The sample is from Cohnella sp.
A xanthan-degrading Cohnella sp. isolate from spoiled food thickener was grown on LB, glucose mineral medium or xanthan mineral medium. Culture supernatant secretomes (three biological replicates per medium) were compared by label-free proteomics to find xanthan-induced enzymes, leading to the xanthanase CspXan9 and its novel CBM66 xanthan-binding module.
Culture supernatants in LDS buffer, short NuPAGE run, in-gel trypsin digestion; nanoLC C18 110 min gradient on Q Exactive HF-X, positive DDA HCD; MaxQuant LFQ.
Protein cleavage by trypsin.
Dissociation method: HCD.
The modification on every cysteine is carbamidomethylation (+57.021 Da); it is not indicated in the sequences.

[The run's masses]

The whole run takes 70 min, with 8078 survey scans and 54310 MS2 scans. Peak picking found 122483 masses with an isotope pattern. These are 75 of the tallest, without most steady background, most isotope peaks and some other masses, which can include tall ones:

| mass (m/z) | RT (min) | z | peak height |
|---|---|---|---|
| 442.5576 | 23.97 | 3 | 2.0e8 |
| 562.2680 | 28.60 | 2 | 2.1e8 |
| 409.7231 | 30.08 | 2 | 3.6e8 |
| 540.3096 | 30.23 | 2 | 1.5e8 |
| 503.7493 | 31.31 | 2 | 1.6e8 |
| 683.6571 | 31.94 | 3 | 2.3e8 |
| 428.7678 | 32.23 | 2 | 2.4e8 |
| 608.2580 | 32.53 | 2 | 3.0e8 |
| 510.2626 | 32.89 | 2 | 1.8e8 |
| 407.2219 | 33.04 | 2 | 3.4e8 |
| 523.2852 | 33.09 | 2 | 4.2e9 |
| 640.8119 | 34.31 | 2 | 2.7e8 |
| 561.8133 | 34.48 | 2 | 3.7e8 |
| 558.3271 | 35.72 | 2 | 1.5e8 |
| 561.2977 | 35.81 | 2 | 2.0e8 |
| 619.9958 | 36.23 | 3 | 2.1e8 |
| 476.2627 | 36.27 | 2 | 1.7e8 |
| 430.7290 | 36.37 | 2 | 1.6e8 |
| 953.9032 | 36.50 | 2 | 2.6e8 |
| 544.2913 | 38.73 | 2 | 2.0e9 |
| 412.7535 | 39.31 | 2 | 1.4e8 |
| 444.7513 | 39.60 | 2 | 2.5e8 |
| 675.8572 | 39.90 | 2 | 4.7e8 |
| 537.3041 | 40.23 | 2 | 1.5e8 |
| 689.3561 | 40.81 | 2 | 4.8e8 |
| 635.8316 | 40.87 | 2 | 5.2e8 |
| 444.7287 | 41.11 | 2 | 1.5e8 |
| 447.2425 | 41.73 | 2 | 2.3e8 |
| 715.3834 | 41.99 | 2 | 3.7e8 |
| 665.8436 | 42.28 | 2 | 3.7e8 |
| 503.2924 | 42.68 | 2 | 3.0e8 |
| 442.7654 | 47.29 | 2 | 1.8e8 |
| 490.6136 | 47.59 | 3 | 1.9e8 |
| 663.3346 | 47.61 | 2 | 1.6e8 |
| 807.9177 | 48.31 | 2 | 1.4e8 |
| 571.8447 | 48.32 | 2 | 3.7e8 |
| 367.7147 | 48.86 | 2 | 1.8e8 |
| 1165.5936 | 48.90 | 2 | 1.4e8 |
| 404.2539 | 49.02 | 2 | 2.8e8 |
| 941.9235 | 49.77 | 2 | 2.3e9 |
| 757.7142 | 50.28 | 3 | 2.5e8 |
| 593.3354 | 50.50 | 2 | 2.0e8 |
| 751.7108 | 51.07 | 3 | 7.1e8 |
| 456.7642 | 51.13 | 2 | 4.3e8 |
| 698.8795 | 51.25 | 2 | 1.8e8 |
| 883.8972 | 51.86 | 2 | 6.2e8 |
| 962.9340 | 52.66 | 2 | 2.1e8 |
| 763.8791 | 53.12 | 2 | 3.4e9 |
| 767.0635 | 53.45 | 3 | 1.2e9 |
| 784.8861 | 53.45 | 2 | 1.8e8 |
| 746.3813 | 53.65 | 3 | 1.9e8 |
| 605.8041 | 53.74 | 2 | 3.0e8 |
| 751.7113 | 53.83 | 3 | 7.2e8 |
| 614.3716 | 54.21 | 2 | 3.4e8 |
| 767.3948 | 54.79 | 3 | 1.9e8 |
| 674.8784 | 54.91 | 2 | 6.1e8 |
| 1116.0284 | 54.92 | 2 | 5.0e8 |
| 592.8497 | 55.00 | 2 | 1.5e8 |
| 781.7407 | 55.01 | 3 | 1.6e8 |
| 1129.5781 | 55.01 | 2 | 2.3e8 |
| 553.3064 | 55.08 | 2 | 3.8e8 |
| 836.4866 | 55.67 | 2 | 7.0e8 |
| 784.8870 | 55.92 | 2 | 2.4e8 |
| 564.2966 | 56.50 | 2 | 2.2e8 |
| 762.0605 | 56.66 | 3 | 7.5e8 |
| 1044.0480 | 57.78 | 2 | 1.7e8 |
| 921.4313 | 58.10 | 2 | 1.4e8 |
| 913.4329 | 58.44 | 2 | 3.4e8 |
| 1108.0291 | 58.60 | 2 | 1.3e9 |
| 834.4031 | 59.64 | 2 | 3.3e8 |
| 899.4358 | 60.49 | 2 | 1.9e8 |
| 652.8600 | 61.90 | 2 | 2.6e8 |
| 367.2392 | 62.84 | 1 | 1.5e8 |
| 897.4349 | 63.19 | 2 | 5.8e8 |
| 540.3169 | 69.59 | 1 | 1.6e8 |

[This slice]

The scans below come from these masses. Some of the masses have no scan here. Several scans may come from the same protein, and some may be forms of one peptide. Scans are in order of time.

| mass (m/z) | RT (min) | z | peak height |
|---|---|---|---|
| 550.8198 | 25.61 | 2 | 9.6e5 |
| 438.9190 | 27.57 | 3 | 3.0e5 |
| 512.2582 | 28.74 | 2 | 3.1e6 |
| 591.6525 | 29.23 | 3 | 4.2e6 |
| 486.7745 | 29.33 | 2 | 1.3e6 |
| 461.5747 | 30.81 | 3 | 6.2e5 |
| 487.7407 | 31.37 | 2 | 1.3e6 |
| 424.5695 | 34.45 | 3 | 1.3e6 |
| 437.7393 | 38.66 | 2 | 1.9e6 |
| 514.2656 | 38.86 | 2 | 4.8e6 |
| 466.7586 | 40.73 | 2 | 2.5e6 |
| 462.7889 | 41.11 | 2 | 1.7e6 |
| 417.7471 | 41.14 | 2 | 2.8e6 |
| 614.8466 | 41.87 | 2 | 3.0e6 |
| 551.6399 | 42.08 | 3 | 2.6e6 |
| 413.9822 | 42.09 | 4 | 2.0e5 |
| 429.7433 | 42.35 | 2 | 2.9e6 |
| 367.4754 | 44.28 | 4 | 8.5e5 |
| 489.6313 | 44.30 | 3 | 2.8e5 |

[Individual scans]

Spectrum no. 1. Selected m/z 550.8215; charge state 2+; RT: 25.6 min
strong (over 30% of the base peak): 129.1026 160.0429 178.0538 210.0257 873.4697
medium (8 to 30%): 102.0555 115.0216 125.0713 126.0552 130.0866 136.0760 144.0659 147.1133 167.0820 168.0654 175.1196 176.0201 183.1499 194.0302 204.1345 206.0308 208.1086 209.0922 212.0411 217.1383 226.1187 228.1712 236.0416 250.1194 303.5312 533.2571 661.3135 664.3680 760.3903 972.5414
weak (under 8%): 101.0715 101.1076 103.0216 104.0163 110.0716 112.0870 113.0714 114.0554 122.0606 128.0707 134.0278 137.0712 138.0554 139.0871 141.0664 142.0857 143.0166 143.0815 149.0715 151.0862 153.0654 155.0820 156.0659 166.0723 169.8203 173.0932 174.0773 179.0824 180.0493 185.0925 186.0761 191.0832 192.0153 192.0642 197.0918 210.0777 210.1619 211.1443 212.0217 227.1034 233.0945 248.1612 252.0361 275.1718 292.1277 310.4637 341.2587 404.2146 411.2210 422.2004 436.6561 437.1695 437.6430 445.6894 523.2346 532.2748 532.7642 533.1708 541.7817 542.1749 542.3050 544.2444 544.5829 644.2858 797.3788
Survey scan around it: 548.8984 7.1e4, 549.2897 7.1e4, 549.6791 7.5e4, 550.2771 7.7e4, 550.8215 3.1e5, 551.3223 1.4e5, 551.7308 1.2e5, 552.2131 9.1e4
What each peak is:
ion	m/z
y1	147.1133
y2	204.1345
y3	275.1718
y4	404.2146
y5	533.2571
y6	661.3135
y7	760.3903
y8	873.4697
y9	972.5414
b2	228.1712
b3	341.2587
y1-H2O	129.1026
y1-NH3	130.0866
y6-NH3	644.2858
b2-H2O	210.1619
b2-NH3	211.1443
a1	101.1076
parent-NH3^2	542.3050
Imm-Q	101.0715
Imm-E	102.0555
Interpretation: KVLVQEEAGK [near certain]

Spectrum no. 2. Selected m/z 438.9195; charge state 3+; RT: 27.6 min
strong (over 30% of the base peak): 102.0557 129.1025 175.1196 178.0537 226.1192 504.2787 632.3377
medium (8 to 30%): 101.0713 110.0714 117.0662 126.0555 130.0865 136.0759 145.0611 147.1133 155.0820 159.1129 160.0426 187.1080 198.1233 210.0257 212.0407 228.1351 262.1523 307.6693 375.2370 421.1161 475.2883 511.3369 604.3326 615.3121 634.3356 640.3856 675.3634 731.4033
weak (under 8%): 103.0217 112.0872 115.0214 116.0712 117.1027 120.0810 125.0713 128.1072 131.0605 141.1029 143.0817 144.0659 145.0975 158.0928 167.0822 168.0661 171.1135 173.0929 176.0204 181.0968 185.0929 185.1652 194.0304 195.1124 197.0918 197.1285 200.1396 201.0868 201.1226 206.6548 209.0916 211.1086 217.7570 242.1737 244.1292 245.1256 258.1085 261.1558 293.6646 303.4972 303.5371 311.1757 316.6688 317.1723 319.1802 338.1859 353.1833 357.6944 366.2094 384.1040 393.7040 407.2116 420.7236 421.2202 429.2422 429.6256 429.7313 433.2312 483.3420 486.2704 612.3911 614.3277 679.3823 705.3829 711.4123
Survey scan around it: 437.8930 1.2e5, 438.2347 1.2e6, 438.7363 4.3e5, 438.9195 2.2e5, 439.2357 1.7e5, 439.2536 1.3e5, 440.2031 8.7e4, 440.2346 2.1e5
What each peak is:
ion	m/z
y1	147.1133
y4	475.2883
y5	604.3326
y6	675.3634
y6^2	338.1859
b5	511.3369
b6	640.3856
b7	711.4123
y1-H2O	129.1025
y1-NH3	130.0865
y5-H2O^2	293.6646
y7-H2O^2	393.7040
a5	483.3420
Imm-E	102.0557
Imm-R-NH3	112.0872
Interpretation: LRGLAEAEAKEK [very likely]

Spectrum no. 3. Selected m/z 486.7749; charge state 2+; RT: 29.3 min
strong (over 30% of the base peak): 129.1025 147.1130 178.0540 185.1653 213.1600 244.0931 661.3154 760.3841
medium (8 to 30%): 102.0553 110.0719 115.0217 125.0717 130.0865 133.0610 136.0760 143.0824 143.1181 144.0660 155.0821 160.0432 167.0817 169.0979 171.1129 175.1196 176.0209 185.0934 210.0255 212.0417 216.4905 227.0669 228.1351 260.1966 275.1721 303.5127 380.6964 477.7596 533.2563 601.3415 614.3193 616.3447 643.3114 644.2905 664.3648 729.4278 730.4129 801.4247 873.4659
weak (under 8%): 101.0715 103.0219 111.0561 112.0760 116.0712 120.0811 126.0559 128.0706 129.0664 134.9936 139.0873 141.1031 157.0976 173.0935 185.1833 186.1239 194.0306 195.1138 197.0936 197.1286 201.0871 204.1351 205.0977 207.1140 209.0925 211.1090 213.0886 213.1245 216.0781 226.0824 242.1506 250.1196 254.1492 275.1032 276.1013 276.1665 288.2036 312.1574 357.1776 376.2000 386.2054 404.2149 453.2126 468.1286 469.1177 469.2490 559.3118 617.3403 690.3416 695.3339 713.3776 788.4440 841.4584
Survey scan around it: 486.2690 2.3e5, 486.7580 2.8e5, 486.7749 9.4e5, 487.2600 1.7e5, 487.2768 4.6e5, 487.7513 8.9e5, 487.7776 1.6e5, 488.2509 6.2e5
Against scan 1, the neutral mass is about 128.09 Da lighter. Shared peaks include scan 1's y1, y2, y3, y4, y5, y6, y7 and y8. Moved by the same mass: that scan's b3 to 213.1600 (b2 here).
What each peak is:
ion	m/z
y1	147.1130
y2	204.1351
y3	275.1721
y4	404.2149
y5	533.2563
y6	661.3154
y7	760.3841
y7^2	380.6964
y8	873.4659
b2	213.1600
y1-H2O	129.1025
y1-NH3	130.0865
y2-H2O	186.1239
y4-H2O	386.2054
y6-H2O	643.3114
y6-NH3	644.2905
a2	185.1653
internal VQE	357.1776
Imm-Q	101.0715
Imm-E	102.0553
Interpretation: VLVQEEAGK [near certain]

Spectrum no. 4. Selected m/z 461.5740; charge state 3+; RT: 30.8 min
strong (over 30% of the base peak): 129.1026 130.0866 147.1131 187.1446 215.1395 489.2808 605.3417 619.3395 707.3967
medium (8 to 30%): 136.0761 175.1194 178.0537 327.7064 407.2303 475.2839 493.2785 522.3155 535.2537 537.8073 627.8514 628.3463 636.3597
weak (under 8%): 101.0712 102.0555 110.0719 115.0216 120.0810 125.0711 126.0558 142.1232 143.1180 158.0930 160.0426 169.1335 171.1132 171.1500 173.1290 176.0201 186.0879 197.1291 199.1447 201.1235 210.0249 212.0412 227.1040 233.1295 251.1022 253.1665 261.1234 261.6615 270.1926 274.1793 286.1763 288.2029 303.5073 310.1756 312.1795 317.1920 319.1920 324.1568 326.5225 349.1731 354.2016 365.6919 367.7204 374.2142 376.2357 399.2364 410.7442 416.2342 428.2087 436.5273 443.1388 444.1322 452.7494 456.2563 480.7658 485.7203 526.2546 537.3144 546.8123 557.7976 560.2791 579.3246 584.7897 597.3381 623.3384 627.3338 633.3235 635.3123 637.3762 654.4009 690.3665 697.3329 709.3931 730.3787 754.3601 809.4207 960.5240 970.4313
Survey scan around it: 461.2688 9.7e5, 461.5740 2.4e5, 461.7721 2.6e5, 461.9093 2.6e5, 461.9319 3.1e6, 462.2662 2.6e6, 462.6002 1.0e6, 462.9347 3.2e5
What each peak is:
ion	m/z
y1	175.1194
y3	317.1920
y4	374.2142
y6	560.2791
y7	697.3329
y7^2	349.1731
y8	754.3601
y9^2	428.2087
y10	970.4313
y10^2	485.7203
y11^2	535.2537
y12^2	584.7897
y13^2	635.3123
b2	215.1395
y1-NH3	158.0930
y11-H2O^2	526.2546
b2-H2O	197.1291
a2	187.1446
Imm-E	102.0555
Imm-H	110.0719
Interpretation: LTVVDTGHGEGAAR [near certain]

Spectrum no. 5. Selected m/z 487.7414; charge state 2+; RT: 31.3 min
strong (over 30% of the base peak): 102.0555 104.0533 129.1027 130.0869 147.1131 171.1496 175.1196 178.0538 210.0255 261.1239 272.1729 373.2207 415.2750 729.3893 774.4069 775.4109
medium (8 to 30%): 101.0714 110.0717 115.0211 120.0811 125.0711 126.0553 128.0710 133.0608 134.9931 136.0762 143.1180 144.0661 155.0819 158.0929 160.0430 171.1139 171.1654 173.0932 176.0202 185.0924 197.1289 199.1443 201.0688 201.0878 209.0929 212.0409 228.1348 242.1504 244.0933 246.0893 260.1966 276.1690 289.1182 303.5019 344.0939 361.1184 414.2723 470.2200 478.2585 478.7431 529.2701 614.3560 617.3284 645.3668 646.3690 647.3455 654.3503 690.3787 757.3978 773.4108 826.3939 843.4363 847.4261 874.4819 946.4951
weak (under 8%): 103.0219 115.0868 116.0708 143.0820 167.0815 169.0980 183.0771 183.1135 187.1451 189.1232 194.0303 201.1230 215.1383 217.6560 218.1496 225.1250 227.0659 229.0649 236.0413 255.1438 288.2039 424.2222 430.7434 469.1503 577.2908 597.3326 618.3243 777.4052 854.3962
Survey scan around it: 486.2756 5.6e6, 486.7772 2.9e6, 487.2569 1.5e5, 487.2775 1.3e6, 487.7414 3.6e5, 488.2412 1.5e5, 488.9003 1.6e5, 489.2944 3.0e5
What each peak is:
ion	m/z
y1	175.1196
y2	272.1729
y3	373.2207
y5	614.3560
y6	729.3893
y7	843.4363
b2	246.0893
b3	361.1184
y1-NH3	158.0929
y2-NH3	255.1438
y5-NH3	597.3326
b2-NH3	229.0649
b3-NH3	344.0939
Imm-Q	101.0714
Imm-M	104.0533
Interpretation: MNDQLTPR [near certain]

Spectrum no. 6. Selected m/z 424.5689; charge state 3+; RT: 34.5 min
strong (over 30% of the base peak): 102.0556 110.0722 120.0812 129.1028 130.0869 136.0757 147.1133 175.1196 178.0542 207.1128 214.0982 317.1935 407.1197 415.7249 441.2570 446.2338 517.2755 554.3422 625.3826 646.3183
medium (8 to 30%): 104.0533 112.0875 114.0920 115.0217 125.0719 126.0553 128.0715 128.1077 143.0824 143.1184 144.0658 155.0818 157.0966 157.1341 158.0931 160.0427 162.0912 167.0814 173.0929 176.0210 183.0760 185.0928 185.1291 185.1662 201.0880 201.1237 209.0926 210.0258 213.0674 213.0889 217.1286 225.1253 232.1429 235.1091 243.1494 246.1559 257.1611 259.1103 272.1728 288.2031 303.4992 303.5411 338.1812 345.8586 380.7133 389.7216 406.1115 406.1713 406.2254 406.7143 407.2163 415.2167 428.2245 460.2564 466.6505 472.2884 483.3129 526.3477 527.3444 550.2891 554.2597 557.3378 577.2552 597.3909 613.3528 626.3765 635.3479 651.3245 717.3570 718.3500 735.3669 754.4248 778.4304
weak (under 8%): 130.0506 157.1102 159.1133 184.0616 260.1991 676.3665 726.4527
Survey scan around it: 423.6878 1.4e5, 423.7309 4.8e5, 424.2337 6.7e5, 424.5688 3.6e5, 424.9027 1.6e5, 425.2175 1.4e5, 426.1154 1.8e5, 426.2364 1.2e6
What each peak is:
ion	m/z
y1	175.1196
y2	246.1559
y3	317.1935
y4	446.2338
y5	517.2755
y6	646.3183
y7	717.3570
y8^2	415.7249
b4	441.2570
b5	554.3422
b6	625.3826
b7	754.4248
y1-H2O	157.1102
y1-NH3	158.0931
y4-H2O	428.2245
y8-H2O^2	406.7143
y8-NH3^2	407.2163
a5	526.3477
Imm-E	102.0556
Imm-R-NH3	112.0875
Interpretation: RLNGLAEAEAAR as its M+1 isotope [near certain]

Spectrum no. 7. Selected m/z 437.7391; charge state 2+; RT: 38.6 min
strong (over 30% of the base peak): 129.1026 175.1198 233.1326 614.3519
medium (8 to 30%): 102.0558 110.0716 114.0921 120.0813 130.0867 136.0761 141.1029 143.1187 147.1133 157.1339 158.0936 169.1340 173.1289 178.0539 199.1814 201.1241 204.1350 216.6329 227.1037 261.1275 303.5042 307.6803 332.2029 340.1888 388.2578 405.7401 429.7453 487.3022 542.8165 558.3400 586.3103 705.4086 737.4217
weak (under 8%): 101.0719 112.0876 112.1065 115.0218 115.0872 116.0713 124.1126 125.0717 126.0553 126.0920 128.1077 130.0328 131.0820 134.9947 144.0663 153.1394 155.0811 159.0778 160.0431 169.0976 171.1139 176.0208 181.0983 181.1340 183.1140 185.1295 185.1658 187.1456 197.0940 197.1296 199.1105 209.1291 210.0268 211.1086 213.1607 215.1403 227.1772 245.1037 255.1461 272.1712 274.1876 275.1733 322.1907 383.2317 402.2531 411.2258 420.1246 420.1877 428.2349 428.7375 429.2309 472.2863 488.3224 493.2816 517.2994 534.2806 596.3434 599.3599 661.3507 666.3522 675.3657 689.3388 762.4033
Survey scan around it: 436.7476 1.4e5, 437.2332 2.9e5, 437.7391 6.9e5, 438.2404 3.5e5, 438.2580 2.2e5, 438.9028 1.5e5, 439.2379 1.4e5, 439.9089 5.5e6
What each peak is:
ion	m/z
y1	147.1133
y2	204.1350
y3	275.1733
y4	388.2578
y5	517.2994
y6	614.3519
y6^2	307.6803
b2	261.1275
y1-H2O	129.1026
y1-NH3	130.0867
y6-H2O	596.3434
b2-CH4SO	197.1296
a2	233.1326
parent-CH4SO^2	405.7401
parent-H2O^2	428.7375
parent-NH3^2	429.2309
internal LPE	340.1888
internal PELA	411.2258
Imm-E	102.0558
Interpretation: M(+15.99)LPELAGK [near certain]

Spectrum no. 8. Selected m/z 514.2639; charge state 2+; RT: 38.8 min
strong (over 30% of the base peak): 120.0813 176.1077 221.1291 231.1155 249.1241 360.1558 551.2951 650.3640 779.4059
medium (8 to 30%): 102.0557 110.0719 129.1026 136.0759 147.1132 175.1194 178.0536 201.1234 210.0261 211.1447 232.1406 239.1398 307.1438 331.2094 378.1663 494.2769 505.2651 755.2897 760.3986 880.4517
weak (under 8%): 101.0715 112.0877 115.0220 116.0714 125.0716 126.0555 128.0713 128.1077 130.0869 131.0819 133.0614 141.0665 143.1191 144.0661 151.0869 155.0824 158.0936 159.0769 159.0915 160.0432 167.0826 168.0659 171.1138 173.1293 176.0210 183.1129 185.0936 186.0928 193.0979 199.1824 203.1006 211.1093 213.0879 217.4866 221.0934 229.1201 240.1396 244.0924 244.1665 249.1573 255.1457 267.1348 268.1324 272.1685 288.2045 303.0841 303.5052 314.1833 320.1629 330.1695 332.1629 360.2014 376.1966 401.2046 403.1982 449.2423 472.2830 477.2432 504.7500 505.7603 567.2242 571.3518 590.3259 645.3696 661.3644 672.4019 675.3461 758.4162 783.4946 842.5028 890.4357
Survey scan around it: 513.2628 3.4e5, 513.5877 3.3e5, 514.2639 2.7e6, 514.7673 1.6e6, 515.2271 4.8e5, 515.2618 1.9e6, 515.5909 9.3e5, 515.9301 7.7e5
What each peak is:
ion	m/z
y1	175.1194
y2	232.1406
y3	331.2094
y4	494.2769
y5	551.2951
y6	650.3640
y7	779.4059
y8	880.4517
b2	249.1241
b3	378.1663
y1-NH3	158.0936
y3-NH3	314.1833
b2-H2O	231.1155
b3-H2O	360.1558
a2	221.1291
parent-H2O^2	505.2651
internal GY-CO	193.0979
internal EV-CO	201.1234
internal EV-H2O	211.1093
internal GY	221.0934
internal EV	229.1201
internal VGY	320.1629
internal TEV	330.1695
Imm-E	102.0557
Imm-R-NH3	112.0877
Imm-F	120.0813
Imm-Y	136.0759
Interpretation: FTEVGYVGR [near certain]

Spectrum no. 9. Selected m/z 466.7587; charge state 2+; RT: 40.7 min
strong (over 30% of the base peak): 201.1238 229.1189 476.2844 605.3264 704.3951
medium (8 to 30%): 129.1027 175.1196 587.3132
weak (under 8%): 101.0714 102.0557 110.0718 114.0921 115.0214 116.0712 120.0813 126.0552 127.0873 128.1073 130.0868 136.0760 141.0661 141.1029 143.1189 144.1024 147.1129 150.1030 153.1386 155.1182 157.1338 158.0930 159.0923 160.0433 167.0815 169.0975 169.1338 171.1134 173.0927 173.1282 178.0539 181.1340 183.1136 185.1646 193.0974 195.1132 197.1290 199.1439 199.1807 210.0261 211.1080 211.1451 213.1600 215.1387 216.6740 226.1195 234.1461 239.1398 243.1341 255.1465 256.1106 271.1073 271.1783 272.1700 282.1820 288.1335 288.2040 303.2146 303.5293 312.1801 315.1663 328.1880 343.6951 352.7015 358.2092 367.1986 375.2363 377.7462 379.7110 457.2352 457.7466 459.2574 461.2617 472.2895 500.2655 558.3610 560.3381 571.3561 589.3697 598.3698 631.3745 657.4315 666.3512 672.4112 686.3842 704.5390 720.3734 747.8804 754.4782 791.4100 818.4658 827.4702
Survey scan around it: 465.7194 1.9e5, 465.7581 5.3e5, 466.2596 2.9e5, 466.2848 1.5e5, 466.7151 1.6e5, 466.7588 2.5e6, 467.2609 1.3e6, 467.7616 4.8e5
What each peak is:
ion	m/z
y1	175.1196
y2	288.2040
y3	375.2363
y4	476.2844
y5	605.3264
y6	704.3951
y6^2	352.7015
b2	229.1189
b3	328.1880
b4	457.2352
y1-NH3	158.0930
y2-NH3	271.1783
y3-NH3	358.2092
y4-NH3	459.2574
y5-H2O	587.3132
y6-H2O	686.3842
y6-H2O^2	343.6951
b2-H2O	211.1080
a2	201.1238
internal LV-CO	185.1646
internal LV	213.1600
Imm-E	102.0557
Interpretation: DLVETSIR [near certain]

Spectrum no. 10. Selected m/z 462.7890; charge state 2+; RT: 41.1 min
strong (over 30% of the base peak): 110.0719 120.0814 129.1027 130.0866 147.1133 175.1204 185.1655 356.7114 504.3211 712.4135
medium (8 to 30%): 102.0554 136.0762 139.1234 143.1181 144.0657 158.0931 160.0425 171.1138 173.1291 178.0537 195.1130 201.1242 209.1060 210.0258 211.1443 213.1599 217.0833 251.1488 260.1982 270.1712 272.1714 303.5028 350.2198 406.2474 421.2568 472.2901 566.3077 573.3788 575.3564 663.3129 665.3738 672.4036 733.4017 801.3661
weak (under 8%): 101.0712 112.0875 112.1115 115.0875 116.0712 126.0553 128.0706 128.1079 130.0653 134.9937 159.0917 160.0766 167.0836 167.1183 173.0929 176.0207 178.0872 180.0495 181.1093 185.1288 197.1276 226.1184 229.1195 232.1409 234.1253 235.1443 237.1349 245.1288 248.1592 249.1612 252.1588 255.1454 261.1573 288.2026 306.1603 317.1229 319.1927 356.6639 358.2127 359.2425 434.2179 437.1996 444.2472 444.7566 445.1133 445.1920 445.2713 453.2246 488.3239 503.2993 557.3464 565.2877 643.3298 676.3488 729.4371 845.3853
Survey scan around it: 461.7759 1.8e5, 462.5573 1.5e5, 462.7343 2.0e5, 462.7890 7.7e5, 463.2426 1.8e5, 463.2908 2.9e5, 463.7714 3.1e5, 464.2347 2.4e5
What each peak is:
ion	m/z
y1	147.1133
y2	260.1982
y4	504.3211
y5	575.3564
y6	712.4135
y6^2	356.7114
y7^2	406.2474
b2	213.1599
b3	350.2198
b4	421.2568
b6	665.3738
y1-H2O	129.1027
y1-NH3	130.0866
a2	185.1655
internal HA-CO	181.1093
internal HA	209.1060
internal VH	237.1349
internal PF	245.1288
internal PFI	358.2127
internal HAPF	453.2246
Imm-H	110.0719
Imm-F	120.0814
Interpretation: LVHAPFIK [near certain]

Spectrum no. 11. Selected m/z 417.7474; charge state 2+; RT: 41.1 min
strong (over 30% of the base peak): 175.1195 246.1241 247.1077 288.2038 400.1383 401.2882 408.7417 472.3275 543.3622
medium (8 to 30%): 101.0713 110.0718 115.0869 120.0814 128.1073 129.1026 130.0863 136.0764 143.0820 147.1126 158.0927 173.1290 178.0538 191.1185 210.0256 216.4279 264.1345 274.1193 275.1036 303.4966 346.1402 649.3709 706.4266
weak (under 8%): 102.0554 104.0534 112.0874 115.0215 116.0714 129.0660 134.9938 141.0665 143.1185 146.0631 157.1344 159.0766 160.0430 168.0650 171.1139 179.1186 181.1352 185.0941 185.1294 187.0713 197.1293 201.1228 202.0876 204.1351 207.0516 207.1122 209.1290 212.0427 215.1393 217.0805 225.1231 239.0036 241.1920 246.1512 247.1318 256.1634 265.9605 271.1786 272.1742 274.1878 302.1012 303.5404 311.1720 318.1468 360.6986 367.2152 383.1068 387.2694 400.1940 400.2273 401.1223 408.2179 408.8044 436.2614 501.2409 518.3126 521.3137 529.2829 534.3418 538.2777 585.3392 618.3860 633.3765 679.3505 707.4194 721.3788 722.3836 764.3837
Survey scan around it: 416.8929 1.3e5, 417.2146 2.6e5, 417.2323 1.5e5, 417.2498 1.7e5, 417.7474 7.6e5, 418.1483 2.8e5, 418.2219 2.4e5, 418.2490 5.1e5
What each peak is:
ion	m/z
y1	175.1195
y2	288.2038
y3	401.2882
y4	472.3275
y5	543.3622
y6	706.4266
y1-NH3	158.0927
y2-NH3	271.1786
b2-H2O	274.1193
b2-NH3	275.1036
b3-NH3	346.1402
b5-H2O	529.2829
a1	101.0713
a2	264.1345
parent-H2O^2	408.7417
internal AA-CO	115.0869
internal AA	143.0820
internal AL-CO	157.1344
internal AL	185.1294
Imm-R-NH3	112.0874
Imm-Y	136.0764
Interpretation: QYAALLR [near certain]

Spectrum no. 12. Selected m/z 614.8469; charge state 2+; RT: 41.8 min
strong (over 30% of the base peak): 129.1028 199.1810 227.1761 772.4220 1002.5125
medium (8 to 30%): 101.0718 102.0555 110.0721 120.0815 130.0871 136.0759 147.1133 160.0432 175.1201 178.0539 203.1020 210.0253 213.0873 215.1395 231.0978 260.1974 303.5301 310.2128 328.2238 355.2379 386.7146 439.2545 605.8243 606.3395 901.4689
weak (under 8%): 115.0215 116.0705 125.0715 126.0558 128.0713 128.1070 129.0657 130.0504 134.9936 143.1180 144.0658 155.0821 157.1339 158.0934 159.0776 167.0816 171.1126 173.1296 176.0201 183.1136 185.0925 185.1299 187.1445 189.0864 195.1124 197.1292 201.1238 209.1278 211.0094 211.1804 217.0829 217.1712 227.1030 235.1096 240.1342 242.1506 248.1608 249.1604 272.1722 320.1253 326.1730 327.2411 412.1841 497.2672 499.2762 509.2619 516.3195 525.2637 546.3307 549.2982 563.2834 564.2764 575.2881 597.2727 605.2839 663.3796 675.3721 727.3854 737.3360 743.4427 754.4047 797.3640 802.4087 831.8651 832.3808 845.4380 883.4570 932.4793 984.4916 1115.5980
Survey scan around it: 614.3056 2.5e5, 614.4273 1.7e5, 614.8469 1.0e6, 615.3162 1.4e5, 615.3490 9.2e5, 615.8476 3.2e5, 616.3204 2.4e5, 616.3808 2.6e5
What each peak is:
ion	m/z
y1	147.1133
y2	248.1608
y5	546.3307
y6	675.3721
y7	772.4220
y7^2	386.7146
y8	901.4689
y9	1002.5125
y10	1115.5980
b2	227.1761
b3	328.2238
y1-H2O	129.1028
y1-NH3	130.0871
y7-H2O	754.4047
y8-H2O	883.4570
y10-H2O^2	549.2982
b3-H2O	310.2128
b4-H2O	439.2545
a2	199.1810
internal AL-CO	157.1339
internal AL	185.1299
internal LT-CO	187.1445
internal LT-H2O	197.1292
internal TE-CO	203.1020
internal TE-H2O	213.0873
internal LT	215.1395
internal EP	227.1030
internal TE	231.0978
internal PENA	412.1841
Imm-E	102.0555
Interpretation: ILTEPENALTK [near certain]

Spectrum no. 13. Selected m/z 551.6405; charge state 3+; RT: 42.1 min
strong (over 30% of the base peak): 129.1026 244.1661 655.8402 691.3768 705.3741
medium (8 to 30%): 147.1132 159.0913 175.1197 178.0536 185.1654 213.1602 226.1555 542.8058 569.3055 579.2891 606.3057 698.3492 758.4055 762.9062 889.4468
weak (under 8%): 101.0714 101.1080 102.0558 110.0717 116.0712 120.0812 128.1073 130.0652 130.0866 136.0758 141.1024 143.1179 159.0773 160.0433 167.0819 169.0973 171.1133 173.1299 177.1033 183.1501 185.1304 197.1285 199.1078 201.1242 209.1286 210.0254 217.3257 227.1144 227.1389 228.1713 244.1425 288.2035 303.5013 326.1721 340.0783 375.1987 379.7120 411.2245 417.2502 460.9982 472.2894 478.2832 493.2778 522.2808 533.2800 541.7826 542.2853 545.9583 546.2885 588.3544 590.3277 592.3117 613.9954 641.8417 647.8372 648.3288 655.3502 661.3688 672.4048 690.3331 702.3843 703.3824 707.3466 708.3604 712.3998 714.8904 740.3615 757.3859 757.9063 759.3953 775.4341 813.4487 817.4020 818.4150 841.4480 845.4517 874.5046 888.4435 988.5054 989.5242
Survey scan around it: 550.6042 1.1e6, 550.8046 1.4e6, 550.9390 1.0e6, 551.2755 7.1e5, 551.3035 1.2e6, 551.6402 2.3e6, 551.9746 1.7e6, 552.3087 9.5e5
What each peak is:
ion	m/z
y1	147.1132
y2	244.1661
y8^2	478.2832
y9^2	542.8058
b2	244.1425
b5	569.3055
b6	698.3492
b9^2	541.7826
b10^2	606.3057
b11^2	655.8402
b12^2	705.3741
y1-H2O	129.1026
y1-NH3	130.0866
y2-H2O	226.1555
y2-NH3	227.1389
b2-NH3	227.1144
parent-NH3^3	545.9583
internal VP	197.1285
internal LPD	326.1721
Imm-K	101.1080
Imm-E	102.0558
b9^2 13C	542.2853
parent-NH3^3 13C	546.2885
Interpretation: SRLPDELRDEVVPK [near certain]

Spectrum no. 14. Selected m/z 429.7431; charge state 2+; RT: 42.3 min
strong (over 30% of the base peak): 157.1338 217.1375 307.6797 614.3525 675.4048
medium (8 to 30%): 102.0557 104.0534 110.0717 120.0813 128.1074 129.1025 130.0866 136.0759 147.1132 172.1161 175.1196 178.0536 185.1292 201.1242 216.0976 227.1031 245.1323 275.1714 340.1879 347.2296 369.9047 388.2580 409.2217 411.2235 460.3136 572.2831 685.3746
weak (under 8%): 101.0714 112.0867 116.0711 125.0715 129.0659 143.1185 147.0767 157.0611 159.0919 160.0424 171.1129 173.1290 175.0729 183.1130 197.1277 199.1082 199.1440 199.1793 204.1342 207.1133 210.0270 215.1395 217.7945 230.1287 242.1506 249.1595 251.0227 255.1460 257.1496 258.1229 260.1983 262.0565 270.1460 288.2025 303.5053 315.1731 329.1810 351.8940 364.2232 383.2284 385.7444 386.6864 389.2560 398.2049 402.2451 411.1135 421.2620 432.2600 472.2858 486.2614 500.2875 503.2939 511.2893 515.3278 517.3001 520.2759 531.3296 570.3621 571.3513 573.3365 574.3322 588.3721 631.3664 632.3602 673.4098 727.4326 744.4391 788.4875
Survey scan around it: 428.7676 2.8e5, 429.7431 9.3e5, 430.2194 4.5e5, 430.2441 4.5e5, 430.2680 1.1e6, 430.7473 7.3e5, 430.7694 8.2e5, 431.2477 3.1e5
Compared with scan 7, the neutral mass is about 15.99 Da lighter. Shared peaks include that scan's y1, y2, y3, y4, y5, y6 and y6^2. Shifted by that mass: scan 7's b2 to 245.1323.
What each peak is:
ion	m/z
y1	147.1132
y2	204.1342
y3	275.1714
y4	388.2580
y5	517.3001
y6	614.3525
y6^2	307.6797
y7	727.4326
y7^2	364.2232
b2	245.1323
y1-H2O	129.1025
y1-NH3	130.0866
a2	217.1375
internal LAG	242.1506
internal LPE	340.1879
internal PELA	411.2235
Imm-E	102.0557
Imm-M	104.0534
Interpretation: MLPELAGK [near certain]

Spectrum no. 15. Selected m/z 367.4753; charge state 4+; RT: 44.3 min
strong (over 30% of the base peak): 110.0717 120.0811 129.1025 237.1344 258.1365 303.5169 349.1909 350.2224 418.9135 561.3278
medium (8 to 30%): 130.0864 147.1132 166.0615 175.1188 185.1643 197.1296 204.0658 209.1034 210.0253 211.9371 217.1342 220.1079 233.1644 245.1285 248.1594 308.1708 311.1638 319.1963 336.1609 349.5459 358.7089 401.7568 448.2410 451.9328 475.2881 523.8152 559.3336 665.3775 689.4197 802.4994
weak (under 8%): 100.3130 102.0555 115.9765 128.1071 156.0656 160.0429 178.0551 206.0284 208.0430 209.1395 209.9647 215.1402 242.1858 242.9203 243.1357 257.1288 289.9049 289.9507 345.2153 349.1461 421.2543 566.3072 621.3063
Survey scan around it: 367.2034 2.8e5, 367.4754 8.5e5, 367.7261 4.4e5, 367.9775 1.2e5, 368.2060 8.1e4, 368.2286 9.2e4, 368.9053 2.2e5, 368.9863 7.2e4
Relative to scan 10, the neutral mass is about 542.31 Da heavier. Recurring here: scan 10's b3, b4, b6 and y1. Moved by the same mass: that scan's y2 to 802.4994 (y7 here).
What each peak is:
ion	m/z
y1	147.1132
y2	248.1594
y3	319.1963
y4	448.2410
y5	561.3278
y6	689.4197
y6^2	345.2153
y7	802.4994
y7^2	401.7568
y8^2	475.2881
y9^2	523.8152
y9^3	349.5459
y10^2	559.3336
y11^3	418.9135
y12^3	451.9328
b3	350.2224
b4	421.2543
b6	665.3775
y1-H2O	129.1025
y1-NH3	130.0864
a2	185.1643
internal HA	209.1034
internal VH-CO	209.1395
internal LE-CO	215.1402
internal PF-CO	217.1342
internal VH	237.1344
internal IK	242.1858
internal LE	243.1357
internal PF	245.1285
internal VHA	308.1708
Imm-E	102.0555
Imm-H	110.0717
Imm-F	120.0811
Interpretation: LVHAPFIKLEATK [near certain]

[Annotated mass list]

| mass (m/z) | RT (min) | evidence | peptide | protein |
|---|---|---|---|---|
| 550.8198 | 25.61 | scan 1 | KVLVQEEAGK | hslU |
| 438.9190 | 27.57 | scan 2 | LRGLAEAEAKEK | Flotillin family protein (A0ABT6TI35) |
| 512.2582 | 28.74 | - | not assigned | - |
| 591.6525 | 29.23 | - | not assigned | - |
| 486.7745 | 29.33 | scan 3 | VLVQEEAGK | hslU |
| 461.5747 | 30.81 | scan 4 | LTVVDTGHGEGAAR | Flotillin family protein (A0ABT6TI35) |
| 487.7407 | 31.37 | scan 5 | MNDQLTPR | hslU |
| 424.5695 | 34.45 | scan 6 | RLNGLAEAEAAR as its M+1 isotope | Flotillin family protein (A0ABT6TI35) |
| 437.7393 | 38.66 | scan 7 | M(+15.99)LPELAGK | Flotillin family protein (A0ABT6TI35) |
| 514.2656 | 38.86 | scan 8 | FTEVGYVGR | hslU |
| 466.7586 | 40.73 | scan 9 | DLVETSIR | hslU |
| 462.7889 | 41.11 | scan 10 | LVHAPFIK | hslU |
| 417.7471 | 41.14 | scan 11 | QYAALLR | hslU |
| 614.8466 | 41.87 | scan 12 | ILTEPENALTK | hslU |
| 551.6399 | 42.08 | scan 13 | SRLPDELRDEVVPK | hslU |
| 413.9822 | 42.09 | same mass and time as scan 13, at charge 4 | SRLPDELRDEVVPK | hslU |
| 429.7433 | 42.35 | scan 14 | MLPELAGK | Flotillin family protein (A0ABT6TI35) |
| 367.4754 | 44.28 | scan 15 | LVHAPFIKLEATK | hslU |
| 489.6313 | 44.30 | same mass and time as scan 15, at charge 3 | LVHAPFIKLEATK | hslU |

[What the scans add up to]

- Scans 1, 3, 5, 8, 9, 10, 11, 12, 13 and 15: 10 peptides of ATP-dependent protease ATPase subunit HslU (hslU, A0ABT6THL9, Cohnella hashimotonis). These scans cover residues 1-8, 39-52, 74-95, 103-110, 244-253 and 364-381 of its 464 residues.
- Scans 2, 4, 6, 7 and 14: 4 peptides of Flotillin family protein (KB449_15910, A0ABT6TI35, Cohnella hashimotonis). These scans cover residues 365-376, 388-399, 419-426 and 437-450 of its 514 residues.